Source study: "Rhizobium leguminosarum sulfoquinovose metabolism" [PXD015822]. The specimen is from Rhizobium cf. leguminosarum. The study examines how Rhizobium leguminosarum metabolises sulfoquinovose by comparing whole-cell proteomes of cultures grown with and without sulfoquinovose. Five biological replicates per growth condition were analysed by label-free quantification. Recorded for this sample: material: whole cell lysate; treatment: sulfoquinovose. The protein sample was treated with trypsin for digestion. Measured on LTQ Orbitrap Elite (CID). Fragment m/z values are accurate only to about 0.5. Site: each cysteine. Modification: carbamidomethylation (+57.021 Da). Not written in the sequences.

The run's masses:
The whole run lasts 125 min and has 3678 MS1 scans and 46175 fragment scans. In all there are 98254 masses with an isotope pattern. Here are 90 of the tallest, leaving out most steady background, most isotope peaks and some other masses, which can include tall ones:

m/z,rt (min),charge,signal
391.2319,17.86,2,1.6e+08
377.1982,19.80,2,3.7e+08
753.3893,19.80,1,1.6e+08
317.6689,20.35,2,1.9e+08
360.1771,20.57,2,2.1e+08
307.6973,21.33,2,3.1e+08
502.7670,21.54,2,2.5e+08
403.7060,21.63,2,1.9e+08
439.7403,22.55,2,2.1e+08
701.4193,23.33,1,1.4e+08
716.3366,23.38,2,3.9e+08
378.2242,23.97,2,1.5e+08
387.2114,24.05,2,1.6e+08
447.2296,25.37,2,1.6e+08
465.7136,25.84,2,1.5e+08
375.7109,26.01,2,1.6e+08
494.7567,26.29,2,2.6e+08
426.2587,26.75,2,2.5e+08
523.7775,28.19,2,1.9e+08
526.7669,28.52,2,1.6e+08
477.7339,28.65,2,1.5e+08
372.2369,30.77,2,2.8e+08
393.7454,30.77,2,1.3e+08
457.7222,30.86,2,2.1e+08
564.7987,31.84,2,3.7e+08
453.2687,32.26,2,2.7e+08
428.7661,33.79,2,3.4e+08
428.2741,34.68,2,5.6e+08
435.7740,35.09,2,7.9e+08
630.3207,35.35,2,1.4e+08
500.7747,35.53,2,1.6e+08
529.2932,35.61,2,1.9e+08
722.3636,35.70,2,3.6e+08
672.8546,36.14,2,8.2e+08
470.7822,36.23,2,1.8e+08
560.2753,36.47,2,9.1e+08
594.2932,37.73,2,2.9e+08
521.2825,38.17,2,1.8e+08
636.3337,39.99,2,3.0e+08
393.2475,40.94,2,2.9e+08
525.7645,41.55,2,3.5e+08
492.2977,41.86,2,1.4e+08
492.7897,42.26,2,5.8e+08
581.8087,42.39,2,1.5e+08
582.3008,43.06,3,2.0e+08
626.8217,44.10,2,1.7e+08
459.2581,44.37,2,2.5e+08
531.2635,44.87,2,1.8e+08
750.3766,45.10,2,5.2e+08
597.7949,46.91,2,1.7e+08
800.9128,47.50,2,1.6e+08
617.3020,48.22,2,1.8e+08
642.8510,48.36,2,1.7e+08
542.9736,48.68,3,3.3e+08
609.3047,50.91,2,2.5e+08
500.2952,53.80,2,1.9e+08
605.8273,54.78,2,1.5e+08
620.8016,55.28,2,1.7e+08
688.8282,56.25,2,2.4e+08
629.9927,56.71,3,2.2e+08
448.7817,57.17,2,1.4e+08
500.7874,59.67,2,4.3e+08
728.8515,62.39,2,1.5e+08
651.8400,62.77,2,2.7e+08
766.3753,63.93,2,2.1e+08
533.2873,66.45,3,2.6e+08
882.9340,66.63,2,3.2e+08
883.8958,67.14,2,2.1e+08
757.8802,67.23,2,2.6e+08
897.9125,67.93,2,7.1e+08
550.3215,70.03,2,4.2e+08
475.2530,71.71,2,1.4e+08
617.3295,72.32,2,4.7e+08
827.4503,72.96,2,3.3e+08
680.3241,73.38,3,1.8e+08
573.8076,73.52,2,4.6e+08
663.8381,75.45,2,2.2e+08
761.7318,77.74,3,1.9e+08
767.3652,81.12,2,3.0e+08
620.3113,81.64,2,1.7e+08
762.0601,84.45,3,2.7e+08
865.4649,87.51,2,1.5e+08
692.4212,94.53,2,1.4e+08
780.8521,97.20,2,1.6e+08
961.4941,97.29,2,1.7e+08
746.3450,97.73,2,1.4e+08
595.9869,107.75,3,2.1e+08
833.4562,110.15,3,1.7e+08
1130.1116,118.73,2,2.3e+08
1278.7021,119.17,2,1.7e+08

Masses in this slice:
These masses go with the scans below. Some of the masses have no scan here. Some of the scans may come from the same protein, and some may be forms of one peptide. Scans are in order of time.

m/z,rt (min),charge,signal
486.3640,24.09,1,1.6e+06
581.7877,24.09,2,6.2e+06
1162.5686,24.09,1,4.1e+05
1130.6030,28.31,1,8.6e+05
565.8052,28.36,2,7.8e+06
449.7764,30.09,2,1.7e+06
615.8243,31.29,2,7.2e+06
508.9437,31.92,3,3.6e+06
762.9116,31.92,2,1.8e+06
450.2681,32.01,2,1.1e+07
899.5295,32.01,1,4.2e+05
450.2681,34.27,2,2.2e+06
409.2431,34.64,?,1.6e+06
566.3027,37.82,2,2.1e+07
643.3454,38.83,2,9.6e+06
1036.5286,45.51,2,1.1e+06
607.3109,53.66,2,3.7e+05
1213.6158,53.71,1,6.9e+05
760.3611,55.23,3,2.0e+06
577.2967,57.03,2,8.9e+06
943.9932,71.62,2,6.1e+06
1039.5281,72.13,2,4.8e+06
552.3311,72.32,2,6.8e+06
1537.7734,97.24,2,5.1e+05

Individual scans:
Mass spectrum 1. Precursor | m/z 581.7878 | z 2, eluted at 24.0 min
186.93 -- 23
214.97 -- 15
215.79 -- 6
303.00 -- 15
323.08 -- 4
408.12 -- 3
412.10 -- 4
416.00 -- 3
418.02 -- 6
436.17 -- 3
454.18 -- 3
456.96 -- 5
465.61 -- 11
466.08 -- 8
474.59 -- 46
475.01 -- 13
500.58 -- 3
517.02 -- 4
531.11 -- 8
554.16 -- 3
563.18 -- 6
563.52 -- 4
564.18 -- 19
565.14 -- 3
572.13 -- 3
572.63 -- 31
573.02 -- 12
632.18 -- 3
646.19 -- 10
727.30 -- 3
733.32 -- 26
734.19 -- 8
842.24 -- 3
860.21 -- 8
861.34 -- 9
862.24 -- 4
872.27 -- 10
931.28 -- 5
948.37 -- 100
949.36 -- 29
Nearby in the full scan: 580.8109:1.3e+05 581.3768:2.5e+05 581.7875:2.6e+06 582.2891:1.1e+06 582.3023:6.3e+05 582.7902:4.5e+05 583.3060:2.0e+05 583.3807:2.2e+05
Matched peaks: 303.00 y2 | 418.02 y3 | 531.11 y4 | 646.19 y5 | 733.32 y6 | 861.34 y7 | 948.37 y8 | 474.59 y8++ | 214.97 b2 | 517.02 b5 | 632.18 b6 | 860.21 b8 | 931.28 y8-NH3 | 465.61 y8-H2O++ | 412.10 b4-H2O | 727.30 b7-H2O | 842.24 b8-H2O | 186.93 a2 | 572.63 precursor-H2O++ | 734.19 y6 isotope | 862.24 y7 isotope | 949.36 y8 isotope
Peptide matches:
  TISQSDLDQR (0.99)

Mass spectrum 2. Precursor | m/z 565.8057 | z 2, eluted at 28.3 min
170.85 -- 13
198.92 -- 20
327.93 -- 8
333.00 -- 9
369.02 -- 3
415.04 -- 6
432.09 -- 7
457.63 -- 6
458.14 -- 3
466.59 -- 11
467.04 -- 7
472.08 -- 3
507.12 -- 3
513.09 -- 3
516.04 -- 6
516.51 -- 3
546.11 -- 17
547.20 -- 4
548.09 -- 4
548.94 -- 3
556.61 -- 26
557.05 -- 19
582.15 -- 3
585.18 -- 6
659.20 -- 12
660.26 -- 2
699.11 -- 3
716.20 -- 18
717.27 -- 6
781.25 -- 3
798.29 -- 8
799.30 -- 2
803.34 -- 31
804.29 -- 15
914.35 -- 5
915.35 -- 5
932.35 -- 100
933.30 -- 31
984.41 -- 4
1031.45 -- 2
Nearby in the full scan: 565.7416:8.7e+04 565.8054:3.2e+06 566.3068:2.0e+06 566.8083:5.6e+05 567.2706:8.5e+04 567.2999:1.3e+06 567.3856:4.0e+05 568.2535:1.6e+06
Matched peaks: 333.00 y3 | 432.09 y4 | 546.11 y5 | 659.20 y6 | 716.20 y7 | 803.34 y8 | 932.35 y9 | 466.59 y9++ | 1031.45 y10 | 516.04 y10++ | 198.92 b2 | 327.93 b3 | 472.08 b5 | 585.18 b6 | 798.29 b8 | 984.41 b10 | 914.35 y9-H2O | 507.12 y10-H2O++ | 781.25 b8-NH3 | 170.85 a2 | 556.61 precursor-H2O++ | 547.20 y5 isotope | 660.26 y6 isotope | 717.27 y7 isotope | 799.30 b8 isotope | 804.29 y8 isotope | 933.30 y9 isotope
Peptide matches:
  VVESGLNVGEK (0.99)

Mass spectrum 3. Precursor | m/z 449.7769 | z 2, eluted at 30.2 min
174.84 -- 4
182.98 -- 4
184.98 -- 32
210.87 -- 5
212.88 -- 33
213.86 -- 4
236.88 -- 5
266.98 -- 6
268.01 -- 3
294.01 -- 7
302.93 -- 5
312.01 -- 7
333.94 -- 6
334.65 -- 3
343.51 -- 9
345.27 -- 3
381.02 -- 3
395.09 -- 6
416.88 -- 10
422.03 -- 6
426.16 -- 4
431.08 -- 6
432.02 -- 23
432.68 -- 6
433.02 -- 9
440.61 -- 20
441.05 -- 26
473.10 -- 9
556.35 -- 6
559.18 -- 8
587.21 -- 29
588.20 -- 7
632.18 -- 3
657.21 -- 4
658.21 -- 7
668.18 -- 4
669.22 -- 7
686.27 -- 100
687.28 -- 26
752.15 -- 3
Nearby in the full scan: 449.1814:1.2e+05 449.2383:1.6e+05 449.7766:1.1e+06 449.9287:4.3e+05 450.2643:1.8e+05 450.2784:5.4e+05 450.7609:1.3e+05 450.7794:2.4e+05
Matched peaks: 174.84 y1 | 302.93 y2 | 473.10 y4 | 587.21 y5 | 686.27 y6 | 343.51 y6++ | 212.88 b2 | 312.01 b3 | 426.16 b4 | 669.22 y6-NH3 | 184.98 a2 | 440.61 precursor-H2O++ | 588.20 y5 isotope | 687.28 y6 isotope
Peptide matches:
  IVVNGLQR (0.95)

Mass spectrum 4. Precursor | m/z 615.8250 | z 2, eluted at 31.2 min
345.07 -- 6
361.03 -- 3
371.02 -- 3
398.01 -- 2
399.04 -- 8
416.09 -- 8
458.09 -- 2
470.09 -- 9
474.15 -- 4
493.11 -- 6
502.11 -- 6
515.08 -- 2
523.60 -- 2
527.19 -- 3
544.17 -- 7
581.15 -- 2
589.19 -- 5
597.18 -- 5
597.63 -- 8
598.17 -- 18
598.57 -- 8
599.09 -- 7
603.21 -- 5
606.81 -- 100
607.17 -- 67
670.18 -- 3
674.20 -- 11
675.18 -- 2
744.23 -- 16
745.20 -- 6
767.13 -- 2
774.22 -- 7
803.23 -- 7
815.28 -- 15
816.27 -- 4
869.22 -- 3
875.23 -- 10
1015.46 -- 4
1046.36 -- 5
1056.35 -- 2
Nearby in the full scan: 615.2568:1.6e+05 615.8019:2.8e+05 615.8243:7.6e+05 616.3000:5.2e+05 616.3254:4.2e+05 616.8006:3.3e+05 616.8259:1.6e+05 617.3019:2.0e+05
Matched peaks: 345.07 y3 | 544.17 y5 | 744.23 y7 | 1015.46 y10 | 1056.35 b11 | 527.19 y5-NH3 | 597.18 y6-H2O | 399.04 b4-NH3 | 470.09 b5-NH3 | 670.18 b7-NH3 | 869.22 b9-NH3 | 416.09 b4 or y4 | 598.17 b6-H2O or y6-NH3 | 815.28 y8 or b8 | 606.81 precursor-H2O++ | 745.20 y7 isotope
Peptide matches:
  QSSLAEAQAGLR (0.99)

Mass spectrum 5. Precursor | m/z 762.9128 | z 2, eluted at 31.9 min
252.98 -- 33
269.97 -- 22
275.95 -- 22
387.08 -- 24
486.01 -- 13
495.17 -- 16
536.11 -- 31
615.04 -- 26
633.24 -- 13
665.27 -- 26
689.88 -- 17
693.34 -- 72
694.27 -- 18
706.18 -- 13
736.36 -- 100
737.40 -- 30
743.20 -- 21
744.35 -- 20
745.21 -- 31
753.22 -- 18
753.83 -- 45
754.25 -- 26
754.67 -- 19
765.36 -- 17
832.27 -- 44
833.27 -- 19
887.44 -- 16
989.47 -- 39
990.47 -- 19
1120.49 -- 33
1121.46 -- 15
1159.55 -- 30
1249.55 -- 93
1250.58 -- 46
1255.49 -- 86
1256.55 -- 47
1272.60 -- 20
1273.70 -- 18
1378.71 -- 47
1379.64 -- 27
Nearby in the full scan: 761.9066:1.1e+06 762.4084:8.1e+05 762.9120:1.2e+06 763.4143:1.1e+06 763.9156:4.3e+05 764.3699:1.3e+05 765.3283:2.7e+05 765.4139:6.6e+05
Matched peaks: 275.95 y2 | 536.11 y4 | 832.27 y7 | 1255.49 y12 | 706.18 y13++ | 269.97 b2 | 495.17 b5 | 693.34 b7 | 989.47 b10 | 1120.49 b11 | 1249.55 b12 | 1378.71 b13 | 689.88 b13++ | 387.08 y3-H2O | 743.20 y6-H2O | 252.98 b2-NH3 | 753.83 precursor-H2O++ | 694.27 b7 isotope | 833.27 y7 isotope | 990.47 b10 isotope | 1121.46 b11 isotope | 1250.58 b12 isotope | 1256.55 y12 isotope | 1379.64 b13 isotope
Peptide matches:
  IRPGAVVAPQMEEK (0.99)

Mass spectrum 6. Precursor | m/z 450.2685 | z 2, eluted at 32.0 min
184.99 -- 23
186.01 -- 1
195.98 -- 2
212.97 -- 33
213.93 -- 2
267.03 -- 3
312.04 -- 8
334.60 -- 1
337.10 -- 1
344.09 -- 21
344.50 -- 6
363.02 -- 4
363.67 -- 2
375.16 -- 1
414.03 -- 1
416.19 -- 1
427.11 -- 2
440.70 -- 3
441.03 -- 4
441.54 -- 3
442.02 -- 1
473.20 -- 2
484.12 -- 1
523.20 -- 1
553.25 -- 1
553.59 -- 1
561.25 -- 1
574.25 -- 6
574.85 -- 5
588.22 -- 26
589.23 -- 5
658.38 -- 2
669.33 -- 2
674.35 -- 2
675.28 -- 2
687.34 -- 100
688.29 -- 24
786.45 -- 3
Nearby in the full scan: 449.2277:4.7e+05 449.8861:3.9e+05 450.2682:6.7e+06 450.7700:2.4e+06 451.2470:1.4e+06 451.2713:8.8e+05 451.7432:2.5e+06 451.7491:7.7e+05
Compared with scan 3, the neutral mass is about 0.98 Da heavier. Shared peaks include that scan's b2, b3 and y4.
Matched peaks: 473.20 y4 | 588.22 y5 | 687.34 y6 | 344.09 y6++ | 786.45 y7 | 212.97 b2 | 312.04 b3 | 427.11 b4 | 184.99 a2 | 589.23 y5 isotope | 688.29 y6 isotope
Peptide matches:
  IVVN(deam)GLQR (0.90)
  LVVLQDGR (0.10)

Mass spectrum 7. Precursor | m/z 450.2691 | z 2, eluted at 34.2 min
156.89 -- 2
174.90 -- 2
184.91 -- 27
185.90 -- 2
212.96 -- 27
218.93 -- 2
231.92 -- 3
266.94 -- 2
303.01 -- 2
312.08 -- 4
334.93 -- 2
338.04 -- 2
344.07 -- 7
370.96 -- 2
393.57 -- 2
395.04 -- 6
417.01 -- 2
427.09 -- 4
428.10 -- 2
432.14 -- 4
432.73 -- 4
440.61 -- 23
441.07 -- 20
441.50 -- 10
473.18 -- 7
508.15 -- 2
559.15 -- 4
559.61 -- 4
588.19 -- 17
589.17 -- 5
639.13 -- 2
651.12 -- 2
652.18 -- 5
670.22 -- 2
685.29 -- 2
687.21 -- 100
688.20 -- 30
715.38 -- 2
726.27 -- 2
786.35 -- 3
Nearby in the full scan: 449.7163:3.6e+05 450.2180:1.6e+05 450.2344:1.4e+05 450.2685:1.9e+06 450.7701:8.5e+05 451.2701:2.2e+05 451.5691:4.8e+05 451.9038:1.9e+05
The same precursor as scan 6, but 2 min later. The peaks in common include scan 6's b2, b3, b4, y4, y5, y6, y6++ and y7.
Matched peaks: 303.01 y2 | 473.18 y4 | 588.19 y5 | 687.21 y6 | 344.07 y6++ | 786.35 y7 | 212.96 b2 | 312.08 b3 | 427.09 b4 | 184.91 a2 | 441.07 precursor-H2O++ | 589.17 y5 isotope | 688.20 y6 isotope
Peptide matches:
  IVVN(deam)GLQR (0.99)

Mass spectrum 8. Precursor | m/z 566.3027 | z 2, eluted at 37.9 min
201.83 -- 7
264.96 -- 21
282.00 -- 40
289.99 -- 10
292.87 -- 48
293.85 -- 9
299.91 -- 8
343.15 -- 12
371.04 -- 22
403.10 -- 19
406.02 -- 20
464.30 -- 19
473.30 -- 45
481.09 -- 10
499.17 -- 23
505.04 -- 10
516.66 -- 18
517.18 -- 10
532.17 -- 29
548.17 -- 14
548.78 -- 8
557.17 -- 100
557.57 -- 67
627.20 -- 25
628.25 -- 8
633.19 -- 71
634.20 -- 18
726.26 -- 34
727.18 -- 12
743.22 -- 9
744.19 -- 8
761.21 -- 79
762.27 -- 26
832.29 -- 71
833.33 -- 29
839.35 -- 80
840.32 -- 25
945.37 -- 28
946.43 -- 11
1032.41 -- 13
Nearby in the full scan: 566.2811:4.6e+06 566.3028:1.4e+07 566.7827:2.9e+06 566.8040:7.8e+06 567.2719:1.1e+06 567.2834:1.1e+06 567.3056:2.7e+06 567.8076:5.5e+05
Matched peaks: 289.99 y2 | 403.10 y3 | 532.17 y4 | 633.19 y5 | 761.21 y6 | 832.29 y7 | 945.37 y8 | 473.30 y8++ | 1032.41 y9 | 516.66 y9++ | 299.91 b3 | 371.04 b4 | 499.17 b5 | 743.22 y6-H2O | 464.30 y8-H2O++ | 282.00 b3-H2O | 481.09 b5-H2O | 343.15 a4 | 557.17 precursor-H2O++ | 634.20 y5 isotope | 762.27 y6 isotope | 833.33 y7 isotope | 946.43 y8 isotope
Peptide matches:
  VSLAQTELDR (0.99)

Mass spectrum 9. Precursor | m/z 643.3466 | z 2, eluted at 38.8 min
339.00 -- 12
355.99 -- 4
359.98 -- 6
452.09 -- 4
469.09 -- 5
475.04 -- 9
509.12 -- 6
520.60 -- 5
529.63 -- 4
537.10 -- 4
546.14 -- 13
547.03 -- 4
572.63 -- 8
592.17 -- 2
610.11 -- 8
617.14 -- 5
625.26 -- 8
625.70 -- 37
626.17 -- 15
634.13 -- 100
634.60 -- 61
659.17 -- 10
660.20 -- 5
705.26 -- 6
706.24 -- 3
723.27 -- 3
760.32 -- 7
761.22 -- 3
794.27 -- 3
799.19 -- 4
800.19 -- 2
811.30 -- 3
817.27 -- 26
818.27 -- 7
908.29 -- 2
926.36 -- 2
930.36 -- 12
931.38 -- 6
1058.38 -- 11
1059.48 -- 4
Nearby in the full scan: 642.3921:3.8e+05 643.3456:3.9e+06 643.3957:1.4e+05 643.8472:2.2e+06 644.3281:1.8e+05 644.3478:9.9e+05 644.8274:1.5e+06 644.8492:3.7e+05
Matched peaks: 359.98 y3 | 475.04 y4 | 546.14 y5 | 659.17 y6 | 760.32 y7 | 817.27 y8 | 930.36 y9 | 1058.38 y10 | 529.63 y10++ | 355.99 b3 | 469.09 b4 | 811.30 b8 | 926.36 b9 | 799.19 y8-H2O | 339.00 b3-NH3 | 452.09 b4-NH3 | 509.12 b5-NH3 | 610.11 b6-NH3 | 723.27 b7-NH3 | 794.27 b8-NH3 | 908.29 b9-H2O | 634.13 precursor-H2O++ | 547.03 y5 isotope | 660.20 y6 isotope | 761.22 y7 isotope | 818.27 y8 isotope | 931.38 y9 isotope | 1059.48 y10 isotope
Peptide matches:
  QVQLGTLADGQR (0.99)

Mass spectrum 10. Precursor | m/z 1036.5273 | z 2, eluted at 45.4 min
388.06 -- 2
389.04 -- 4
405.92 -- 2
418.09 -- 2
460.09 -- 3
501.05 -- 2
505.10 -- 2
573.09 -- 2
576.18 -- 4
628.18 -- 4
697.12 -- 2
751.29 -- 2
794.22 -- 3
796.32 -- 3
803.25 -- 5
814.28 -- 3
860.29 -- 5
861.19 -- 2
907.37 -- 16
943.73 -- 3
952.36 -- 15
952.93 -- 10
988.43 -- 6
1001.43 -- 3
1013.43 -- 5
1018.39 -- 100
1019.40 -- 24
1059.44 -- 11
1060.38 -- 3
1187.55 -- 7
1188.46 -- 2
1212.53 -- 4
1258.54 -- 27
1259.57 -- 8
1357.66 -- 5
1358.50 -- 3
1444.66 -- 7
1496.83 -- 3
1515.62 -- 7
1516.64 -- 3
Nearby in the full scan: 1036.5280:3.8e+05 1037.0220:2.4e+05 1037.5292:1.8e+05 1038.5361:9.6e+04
Matched peaks: 418.09 y4 | 505.10 y5 | 576.18 y6 | 803.25 y8 | 860.29 y9 | 988.43 y10 | 1059.44 y11 | 1187.55 y12 | 1258.54 y13 | 1357.66 y14 | 1444.66 y15 | 1515.62 y16 | 952.36 y19++ | 628.18 b6 | 814.28 b8 | 1013.43 b10 | 1212.53 b12 | 697.12 b7-H2O | 796.32 b8-H2O | 861.19 y9 isotope | 1060.38 y11 isotope | 1188.46 y12 isotope | 1259.57 y13 isotope | 1358.50 y14 isotope | 1516.64 y16 isotope
Peptide matches:
  PAPYQASVAQAQGQVASAEAK (0.99)

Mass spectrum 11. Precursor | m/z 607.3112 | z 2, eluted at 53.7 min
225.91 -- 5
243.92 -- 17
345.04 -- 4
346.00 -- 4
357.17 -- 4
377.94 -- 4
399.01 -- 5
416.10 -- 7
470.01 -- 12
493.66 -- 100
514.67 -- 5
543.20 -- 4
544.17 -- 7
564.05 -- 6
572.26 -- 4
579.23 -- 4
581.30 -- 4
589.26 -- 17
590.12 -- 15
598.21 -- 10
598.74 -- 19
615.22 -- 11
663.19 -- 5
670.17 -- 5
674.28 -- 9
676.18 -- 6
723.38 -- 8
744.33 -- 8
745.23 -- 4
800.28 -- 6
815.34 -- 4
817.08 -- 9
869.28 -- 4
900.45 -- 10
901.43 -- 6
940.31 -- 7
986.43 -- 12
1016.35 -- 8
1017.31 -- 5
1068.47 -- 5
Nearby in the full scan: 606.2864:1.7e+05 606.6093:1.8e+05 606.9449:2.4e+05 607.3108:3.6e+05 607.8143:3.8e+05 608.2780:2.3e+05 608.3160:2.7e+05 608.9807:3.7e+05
Relative to scan 4, the neutral mass is about 17.03 Da lighter. Shared peaks include that scan's y3, y5 and y7.
Matched peaks: 345.04 y3 | 416.10 y4 | 544.17 y5 | 615.22 y6 | 744.33 y7 | 815.34 y8 | 399.01 b4 | 470.01 b5 | 670.17 b7 | 869.28 b9 | 745.23 y7 isotope
Peptide matches:
  (pyro)-QSSLAEAQAGLR (0.99)

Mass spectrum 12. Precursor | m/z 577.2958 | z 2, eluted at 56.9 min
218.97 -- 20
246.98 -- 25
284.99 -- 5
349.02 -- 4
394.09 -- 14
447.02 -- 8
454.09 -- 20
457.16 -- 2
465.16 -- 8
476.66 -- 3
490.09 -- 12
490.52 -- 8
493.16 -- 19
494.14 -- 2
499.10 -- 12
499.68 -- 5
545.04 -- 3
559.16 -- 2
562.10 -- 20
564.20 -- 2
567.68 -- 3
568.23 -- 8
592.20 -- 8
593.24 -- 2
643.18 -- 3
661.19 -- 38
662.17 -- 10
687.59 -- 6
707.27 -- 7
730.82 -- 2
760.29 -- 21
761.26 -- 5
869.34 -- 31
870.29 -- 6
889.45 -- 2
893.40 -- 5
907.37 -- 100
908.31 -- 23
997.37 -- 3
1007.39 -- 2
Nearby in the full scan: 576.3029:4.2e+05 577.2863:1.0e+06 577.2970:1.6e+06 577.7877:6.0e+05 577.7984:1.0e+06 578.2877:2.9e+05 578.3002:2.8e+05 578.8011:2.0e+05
Matched peaks: 447.02 y4 | 562.10 y5 | 661.19 y6 | 760.29 y7 | 907.37 y8 | 454.09 y8++ | 246.98 b2 | 394.09 b3 | 493.16 b4 | 592.20 b5 | 707.27 b6 | 893.40 b8 | 1007.39 b9 | 545.04 y5-NH3 | 643.18 y6-H2O | 889.45 y8-H2O | 218.97 a2 | 465.16 a4 | 564.20 a5 | 568.23 precursor-H2O++ | 494.14 b4 isotope | 593.24 b5 isotope | 662.17 y6 isotope | 761.26 y7 isotope | 908.31 y8 isotope
Peptide matches:
  FVFVVDGENK (0.99)

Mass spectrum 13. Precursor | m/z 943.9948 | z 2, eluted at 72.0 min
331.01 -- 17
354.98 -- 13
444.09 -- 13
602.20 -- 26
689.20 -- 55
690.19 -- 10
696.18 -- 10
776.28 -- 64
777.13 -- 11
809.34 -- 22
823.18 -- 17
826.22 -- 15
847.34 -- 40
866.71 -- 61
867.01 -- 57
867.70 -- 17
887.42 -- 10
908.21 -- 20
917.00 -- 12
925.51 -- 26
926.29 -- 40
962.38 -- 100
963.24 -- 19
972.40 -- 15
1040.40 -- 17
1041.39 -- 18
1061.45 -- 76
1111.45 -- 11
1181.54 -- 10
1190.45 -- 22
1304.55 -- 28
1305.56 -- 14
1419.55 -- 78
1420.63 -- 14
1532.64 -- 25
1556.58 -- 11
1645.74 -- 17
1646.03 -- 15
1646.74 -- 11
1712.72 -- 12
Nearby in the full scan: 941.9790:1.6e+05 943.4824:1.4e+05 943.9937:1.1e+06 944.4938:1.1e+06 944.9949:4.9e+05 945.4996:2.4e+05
Matched peaks: 331.01 y3 | 444.09 y4 | 602.20 y6 | 689.20 y7 | 776.28 y8 | 847.34 y9 | 962.38 y10 | 1061.45 y11 | 1190.45 y12 | 1304.55 y13 | 1419.55 y14 | 1532.64 y15 | 1645.74 y16 | 823.18 y16++ | 887.42 y17++ | 354.98 b3 | 826.22 b7 | 925.51 b8 | 1040.40 b9 | 1111.45 b10 | 1556.58 b15 | 1712.72 b17 | 809.34 b7-NH3 | 908.21 b8-NH3 | 1181.54 b11-NH3 | 690.19 y7 isotope | 777.13 y8 isotope | 963.24 y10 isotope | 1305.56 y13 isotope | 1420.63 y14 isotope
Peptide matches:
  LQLIDNEVDASSGTIGVR (0.99)

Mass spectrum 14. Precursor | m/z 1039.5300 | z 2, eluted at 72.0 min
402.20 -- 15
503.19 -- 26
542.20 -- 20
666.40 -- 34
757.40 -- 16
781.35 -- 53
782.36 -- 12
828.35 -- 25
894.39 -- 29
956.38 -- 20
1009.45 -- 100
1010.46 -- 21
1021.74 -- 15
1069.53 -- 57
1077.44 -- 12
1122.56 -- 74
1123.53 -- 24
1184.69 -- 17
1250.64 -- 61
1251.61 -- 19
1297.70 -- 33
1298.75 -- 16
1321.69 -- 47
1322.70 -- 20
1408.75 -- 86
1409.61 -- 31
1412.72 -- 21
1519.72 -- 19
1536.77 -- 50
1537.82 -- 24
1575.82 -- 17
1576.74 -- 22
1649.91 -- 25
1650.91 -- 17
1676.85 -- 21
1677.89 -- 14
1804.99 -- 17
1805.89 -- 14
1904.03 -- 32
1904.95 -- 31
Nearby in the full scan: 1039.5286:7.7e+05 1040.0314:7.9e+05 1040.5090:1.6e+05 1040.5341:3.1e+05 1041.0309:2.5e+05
Matched peaks: 402.20 y3 | 503.19 y4 | 666.40 y5 | 781.35 y6 | 894.39 y7 | 1009.45 y8 | 1122.56 y9 | 1250.64 y10 | 1321.69 y11 | 1408.75 y12 | 1536.77 y13 | 1649.91 y14 | 542.20 b6 | 757.40 b8 | 828.35 b9 | 956.38 b10 | 1069.53 b11 | 1184.69 b12 | 1297.70 b13 | 1412.72 b14 | 1575.82 b15 | 1676.85 b16 | 1804.99 b17 | 1904.03 b18 | 1519.72 y13-NH3 | 782.36 y6 isotope | 1010.46 y8 isotope | 1123.53 y9 isotope | 1251.61 y10 isotope | 1298.75 b13 isotope | 1322.70 y11 isotope | 1409.61 y12 isotope | 1537.82 y13 isotope | 1650.91 y14 isotope | 1677.89 b16 isotope | 1805.89 b17 isotope | 1904.95 b18 isotope
Peptide matches:
  SAQAALQSAQLDLDYTQVR (0.99)

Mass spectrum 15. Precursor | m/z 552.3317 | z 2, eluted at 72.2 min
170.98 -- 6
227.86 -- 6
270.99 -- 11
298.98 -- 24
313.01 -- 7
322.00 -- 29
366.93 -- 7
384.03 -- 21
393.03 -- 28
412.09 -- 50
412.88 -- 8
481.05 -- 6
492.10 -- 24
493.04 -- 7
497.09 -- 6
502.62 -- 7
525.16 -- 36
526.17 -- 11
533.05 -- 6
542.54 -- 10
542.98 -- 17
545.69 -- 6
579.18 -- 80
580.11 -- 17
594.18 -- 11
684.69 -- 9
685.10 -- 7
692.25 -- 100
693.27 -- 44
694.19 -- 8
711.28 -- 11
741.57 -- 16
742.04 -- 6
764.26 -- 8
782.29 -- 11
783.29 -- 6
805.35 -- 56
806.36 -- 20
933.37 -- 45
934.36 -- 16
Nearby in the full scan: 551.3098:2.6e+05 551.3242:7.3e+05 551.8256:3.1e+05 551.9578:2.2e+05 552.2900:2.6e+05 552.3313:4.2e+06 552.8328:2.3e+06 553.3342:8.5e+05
Matched peaks: 322.00 y2 | 393.03 y3 | 492.10 y4 | 579.18 y5 | 692.25 y6 | 805.35 y7 | 933.37 y9 | 502.62 y10++ | 170.98 b2 | 227.86 b3 | 298.98 b4 | 412.09 b5 | 525.16 b6 | 711.28 b8 | 782.29 b9 | 594.18 b7-H2O | 764.26 b9-H2O | 270.99 a4 | 497.09 a6 | 542.98 precursor-H2O++ | 493.04 y4 isotope | 526.17 b6 isotope | 580.11 y5 isotope | 693.27 y6 isotope | 783.29 b9 isotope | 806.36 y7 isotope | 934.36 y9 isotope
Peptide matches:
  VAGAILSVAFR (0.99)

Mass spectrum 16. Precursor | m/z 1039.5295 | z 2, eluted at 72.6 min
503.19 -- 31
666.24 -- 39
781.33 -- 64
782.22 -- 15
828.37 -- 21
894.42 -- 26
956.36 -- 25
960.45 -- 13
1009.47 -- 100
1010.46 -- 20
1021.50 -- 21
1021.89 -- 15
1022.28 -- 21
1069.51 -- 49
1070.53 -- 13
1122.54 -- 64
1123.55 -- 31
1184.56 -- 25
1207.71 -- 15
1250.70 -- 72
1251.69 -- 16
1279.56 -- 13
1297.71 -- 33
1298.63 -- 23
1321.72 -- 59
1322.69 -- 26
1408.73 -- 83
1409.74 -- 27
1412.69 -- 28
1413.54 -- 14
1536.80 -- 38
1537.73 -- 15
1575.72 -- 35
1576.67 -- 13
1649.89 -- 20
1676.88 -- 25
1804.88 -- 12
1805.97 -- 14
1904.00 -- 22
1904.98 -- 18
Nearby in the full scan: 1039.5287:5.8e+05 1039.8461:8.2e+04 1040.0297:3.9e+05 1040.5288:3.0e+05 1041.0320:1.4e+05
The same precursor as scan 14. Recurring here: scan 14's y7, y8, y9, y10, y11, y12, y13 and y14.
Matched peaks: 503.19 y4 | 666.24 y5 | 781.33 y6 | 894.42 y7 | 1009.47 y8 | 1122.54 y9 | 1250.70 y10 | 1321.72 y11 | 1408.73 y12 | 1536.80 y13 | 1649.89 y14 | 960.45 y17++ | 828.37 b9 | 956.36 b10 | 1069.51 b11 | 1184.56 b12 | 1297.71 b13 | 1412.69 b14 | 1575.72 b15 | 1676.88 b16 | 1804.88 b17 | 1904.00 b18 | 1279.56 b13-H2O | 782.22 y6 isotope | 1010.46 y8 isotope | 1070.53 b11 isotope | 1123.55 y9 isotope | 1251.69 y10 isotope | 1298.63 b13 isotope | 1322.69 y11 isotope | 1409.74 y12 isotope | 1413.54 b14 isotope | 1537.73 y13 isotope | 1576.67 b15 isotope | 1805.97 b17 isotope | 1904.98 b18 isotope
Peptide matches:
  SAQAALQSAQLDLDYTQVR (0.99)

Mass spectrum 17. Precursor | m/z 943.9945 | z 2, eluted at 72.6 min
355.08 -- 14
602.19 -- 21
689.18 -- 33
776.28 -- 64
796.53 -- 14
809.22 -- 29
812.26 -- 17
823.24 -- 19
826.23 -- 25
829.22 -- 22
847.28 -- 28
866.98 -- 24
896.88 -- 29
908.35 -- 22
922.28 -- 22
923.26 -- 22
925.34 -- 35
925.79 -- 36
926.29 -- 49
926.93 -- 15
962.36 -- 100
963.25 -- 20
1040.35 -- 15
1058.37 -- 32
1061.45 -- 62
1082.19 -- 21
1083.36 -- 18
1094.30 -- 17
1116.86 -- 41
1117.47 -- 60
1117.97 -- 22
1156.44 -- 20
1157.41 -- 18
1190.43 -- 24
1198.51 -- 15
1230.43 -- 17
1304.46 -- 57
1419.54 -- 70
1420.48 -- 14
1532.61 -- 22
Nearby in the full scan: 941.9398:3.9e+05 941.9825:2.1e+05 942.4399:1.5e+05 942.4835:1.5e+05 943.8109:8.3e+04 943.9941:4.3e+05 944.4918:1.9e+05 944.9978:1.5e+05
Same precursor as scan 13. Shared peaks include that scan's y9, y10, y11, y12, y13, y14, y15 and y16++.
Matched peaks: 602.19 y6 | 689.18 y7 | 776.28 y8 | 847.28 y9 | 962.36 y10 | 1061.45 y11 | 1190.43 y12 | 1304.46 y13 | 1419.54 y14 | 1532.61 y15 | 823.24 y16++ | 355.08 b3 | 826.23 b7 | 925.34 b8 | 1040.35 b9 | 1198.51 b11 | 829.22 y9-H2O | 809.22 b7-NH3 | 908.35 b8-NH3 | 1094.30 b10-NH3 | 963.25 y10 isotope | 1420.48 y14 isotope
Peptide matches:
  LQLIDNEVDASSGTIGVR (0.99)

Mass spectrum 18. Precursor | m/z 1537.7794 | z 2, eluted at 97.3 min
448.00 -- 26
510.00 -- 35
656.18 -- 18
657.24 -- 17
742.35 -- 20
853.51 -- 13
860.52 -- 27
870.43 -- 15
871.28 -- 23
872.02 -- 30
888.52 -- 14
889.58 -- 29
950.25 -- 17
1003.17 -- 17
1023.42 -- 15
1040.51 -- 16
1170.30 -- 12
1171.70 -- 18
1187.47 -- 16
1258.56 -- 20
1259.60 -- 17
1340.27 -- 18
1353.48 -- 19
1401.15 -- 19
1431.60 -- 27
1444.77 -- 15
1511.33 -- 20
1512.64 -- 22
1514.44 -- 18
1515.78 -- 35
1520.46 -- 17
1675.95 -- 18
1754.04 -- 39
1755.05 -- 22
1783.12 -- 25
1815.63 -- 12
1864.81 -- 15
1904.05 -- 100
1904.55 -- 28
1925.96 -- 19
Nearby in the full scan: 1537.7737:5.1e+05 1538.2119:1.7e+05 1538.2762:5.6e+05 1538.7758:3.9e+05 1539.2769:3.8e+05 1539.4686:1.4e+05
Relative to scan 10, the neutral mass is about 1002.50 Da heavier. Recurring here: that scan's y9, y12, y13, y15 and y16.
Matched peaks: 860.52 y9 | 1187.47 y12 | 1258.56 y13 | 1444.77 y15 | 1515.78 y16 | 1904.05 y19 | 888.52 b8 | 1171.70 b11 | 1431.60 b13 | 656.18 b6-H2O | 870.43 b8-H2O | 1259.60 y13 isotope
Peptide matches:
  QGDLLFTIDPAPYQASVAQAQGQVASAEAK (0.90)

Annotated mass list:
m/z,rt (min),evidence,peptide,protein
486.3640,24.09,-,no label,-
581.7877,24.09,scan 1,TISQSDLDQR,Efflux RND transporter periplasmic adaptor subunit (A0A7Y2R7F8)
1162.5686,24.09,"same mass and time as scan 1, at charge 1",TISQSDLDQR,Efflux RND transporter periplasmic adaptor subunit (A0A7Y2R7F8)
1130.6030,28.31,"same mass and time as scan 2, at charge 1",VVESGLNVGEK,Efflux RND transporter periplasmic adaptor subunit (A0A7Y2R7F8)
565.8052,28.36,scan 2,VVESGLNVGEK,Efflux RND transporter periplasmic adaptor subunit (A0A7Y2R7F8)
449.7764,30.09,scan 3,IVVNGLQR,Efflux RND transporter periplasmic adaptor subunit (A0A7Y2R7F8)
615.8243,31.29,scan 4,QSSLAEAQAGLR,Efflux RND transporter periplasmic adaptor subunit (A0A7Y2R7F8)
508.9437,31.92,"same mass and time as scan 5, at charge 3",IRPGAVVAPQMEEK,Efflux RND transporter periplasmic adaptor subunit (A0A7Y2R7F8)
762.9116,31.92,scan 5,IRPGAVVAPQMEEK,Efflux RND transporter periplasmic adaptor subunit (A0A7Y2R7F8)
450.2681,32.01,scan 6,IVVN(deam)GLQR,Efflux RND transporter periplasmic adaptor subunit (A0A7Y2R7F8)
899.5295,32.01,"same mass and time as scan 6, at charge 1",IVVN(deam)GLQR,Efflux RND transporter periplasmic adaptor subunit (A0A7Y2R7F8)
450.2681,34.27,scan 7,IVVN(deam)GLQR,Efflux RND transporter periplasmic adaptor subunit (A0A7Y2R7F8)
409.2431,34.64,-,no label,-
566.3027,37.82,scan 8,VSLAQTELDR,Efflux RND transporter periplasmic adaptor subunit (A0A7Y2R7F8)
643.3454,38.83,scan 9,QVQLGTLADGQR,Efflux RND transporter periplasmic adaptor subunit (A0A7Y2R7F8)
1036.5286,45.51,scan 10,PAPYQASVAQAQGQVASAEAK,Efflux RND transporter periplasmic adaptor subunit (A0A7Y2R7F8)
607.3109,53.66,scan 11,(pyro)-QSSLAEAQAGLR,Efflux RND transporter periplasmic adaptor subunit (A0A7Y2R7F8)
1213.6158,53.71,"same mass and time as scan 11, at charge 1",(pyro)-QSSLAEAQAGLR,Efflux RND transporter periplasmic adaptor subunit (A0A7Y2R7F8)
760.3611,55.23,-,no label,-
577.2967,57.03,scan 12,FVFVVDGENK,Efflux RND transporter periplasmic adaptor subunit (A0A7Y2R7F8)
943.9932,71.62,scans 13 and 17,LQLIDNEVDASSGTIGVR,Efflux RND transporter periplasmic adaptor subunit (A0A7Y2R7F8)
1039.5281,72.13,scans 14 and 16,SAQAALQSAQLDLDYTQVR,Efflux RND transporter periplasmic adaptor subunit (A0A7Y2R7F8)
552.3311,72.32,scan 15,VAGAILSVAFR,Efflux RND transporter periplasmic adaptor subunit (A0A7Y2R7F8)
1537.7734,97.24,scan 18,QGDLLFTIDPAPYQASVAQAQGQVASAEAK,Efflux RND transporter periplasmic adaptor subunit (A0A7Y2R7F8)

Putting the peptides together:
- Scans 1, 2, 3, 4, 5, 6, 7, 8, 9, 10, 11, 12, 13, 14, 15, 16, 17 and 18: 13 peptides of Efflux RND transporter periplasmic adaptor subunit (HLI17_20550, A0A7Y2R7F8, Rhizobium laguerreae). These scans cover residues 82-92, 99-138, 147-187, 272-289, 333-342 and 347-391 of its 396 residues.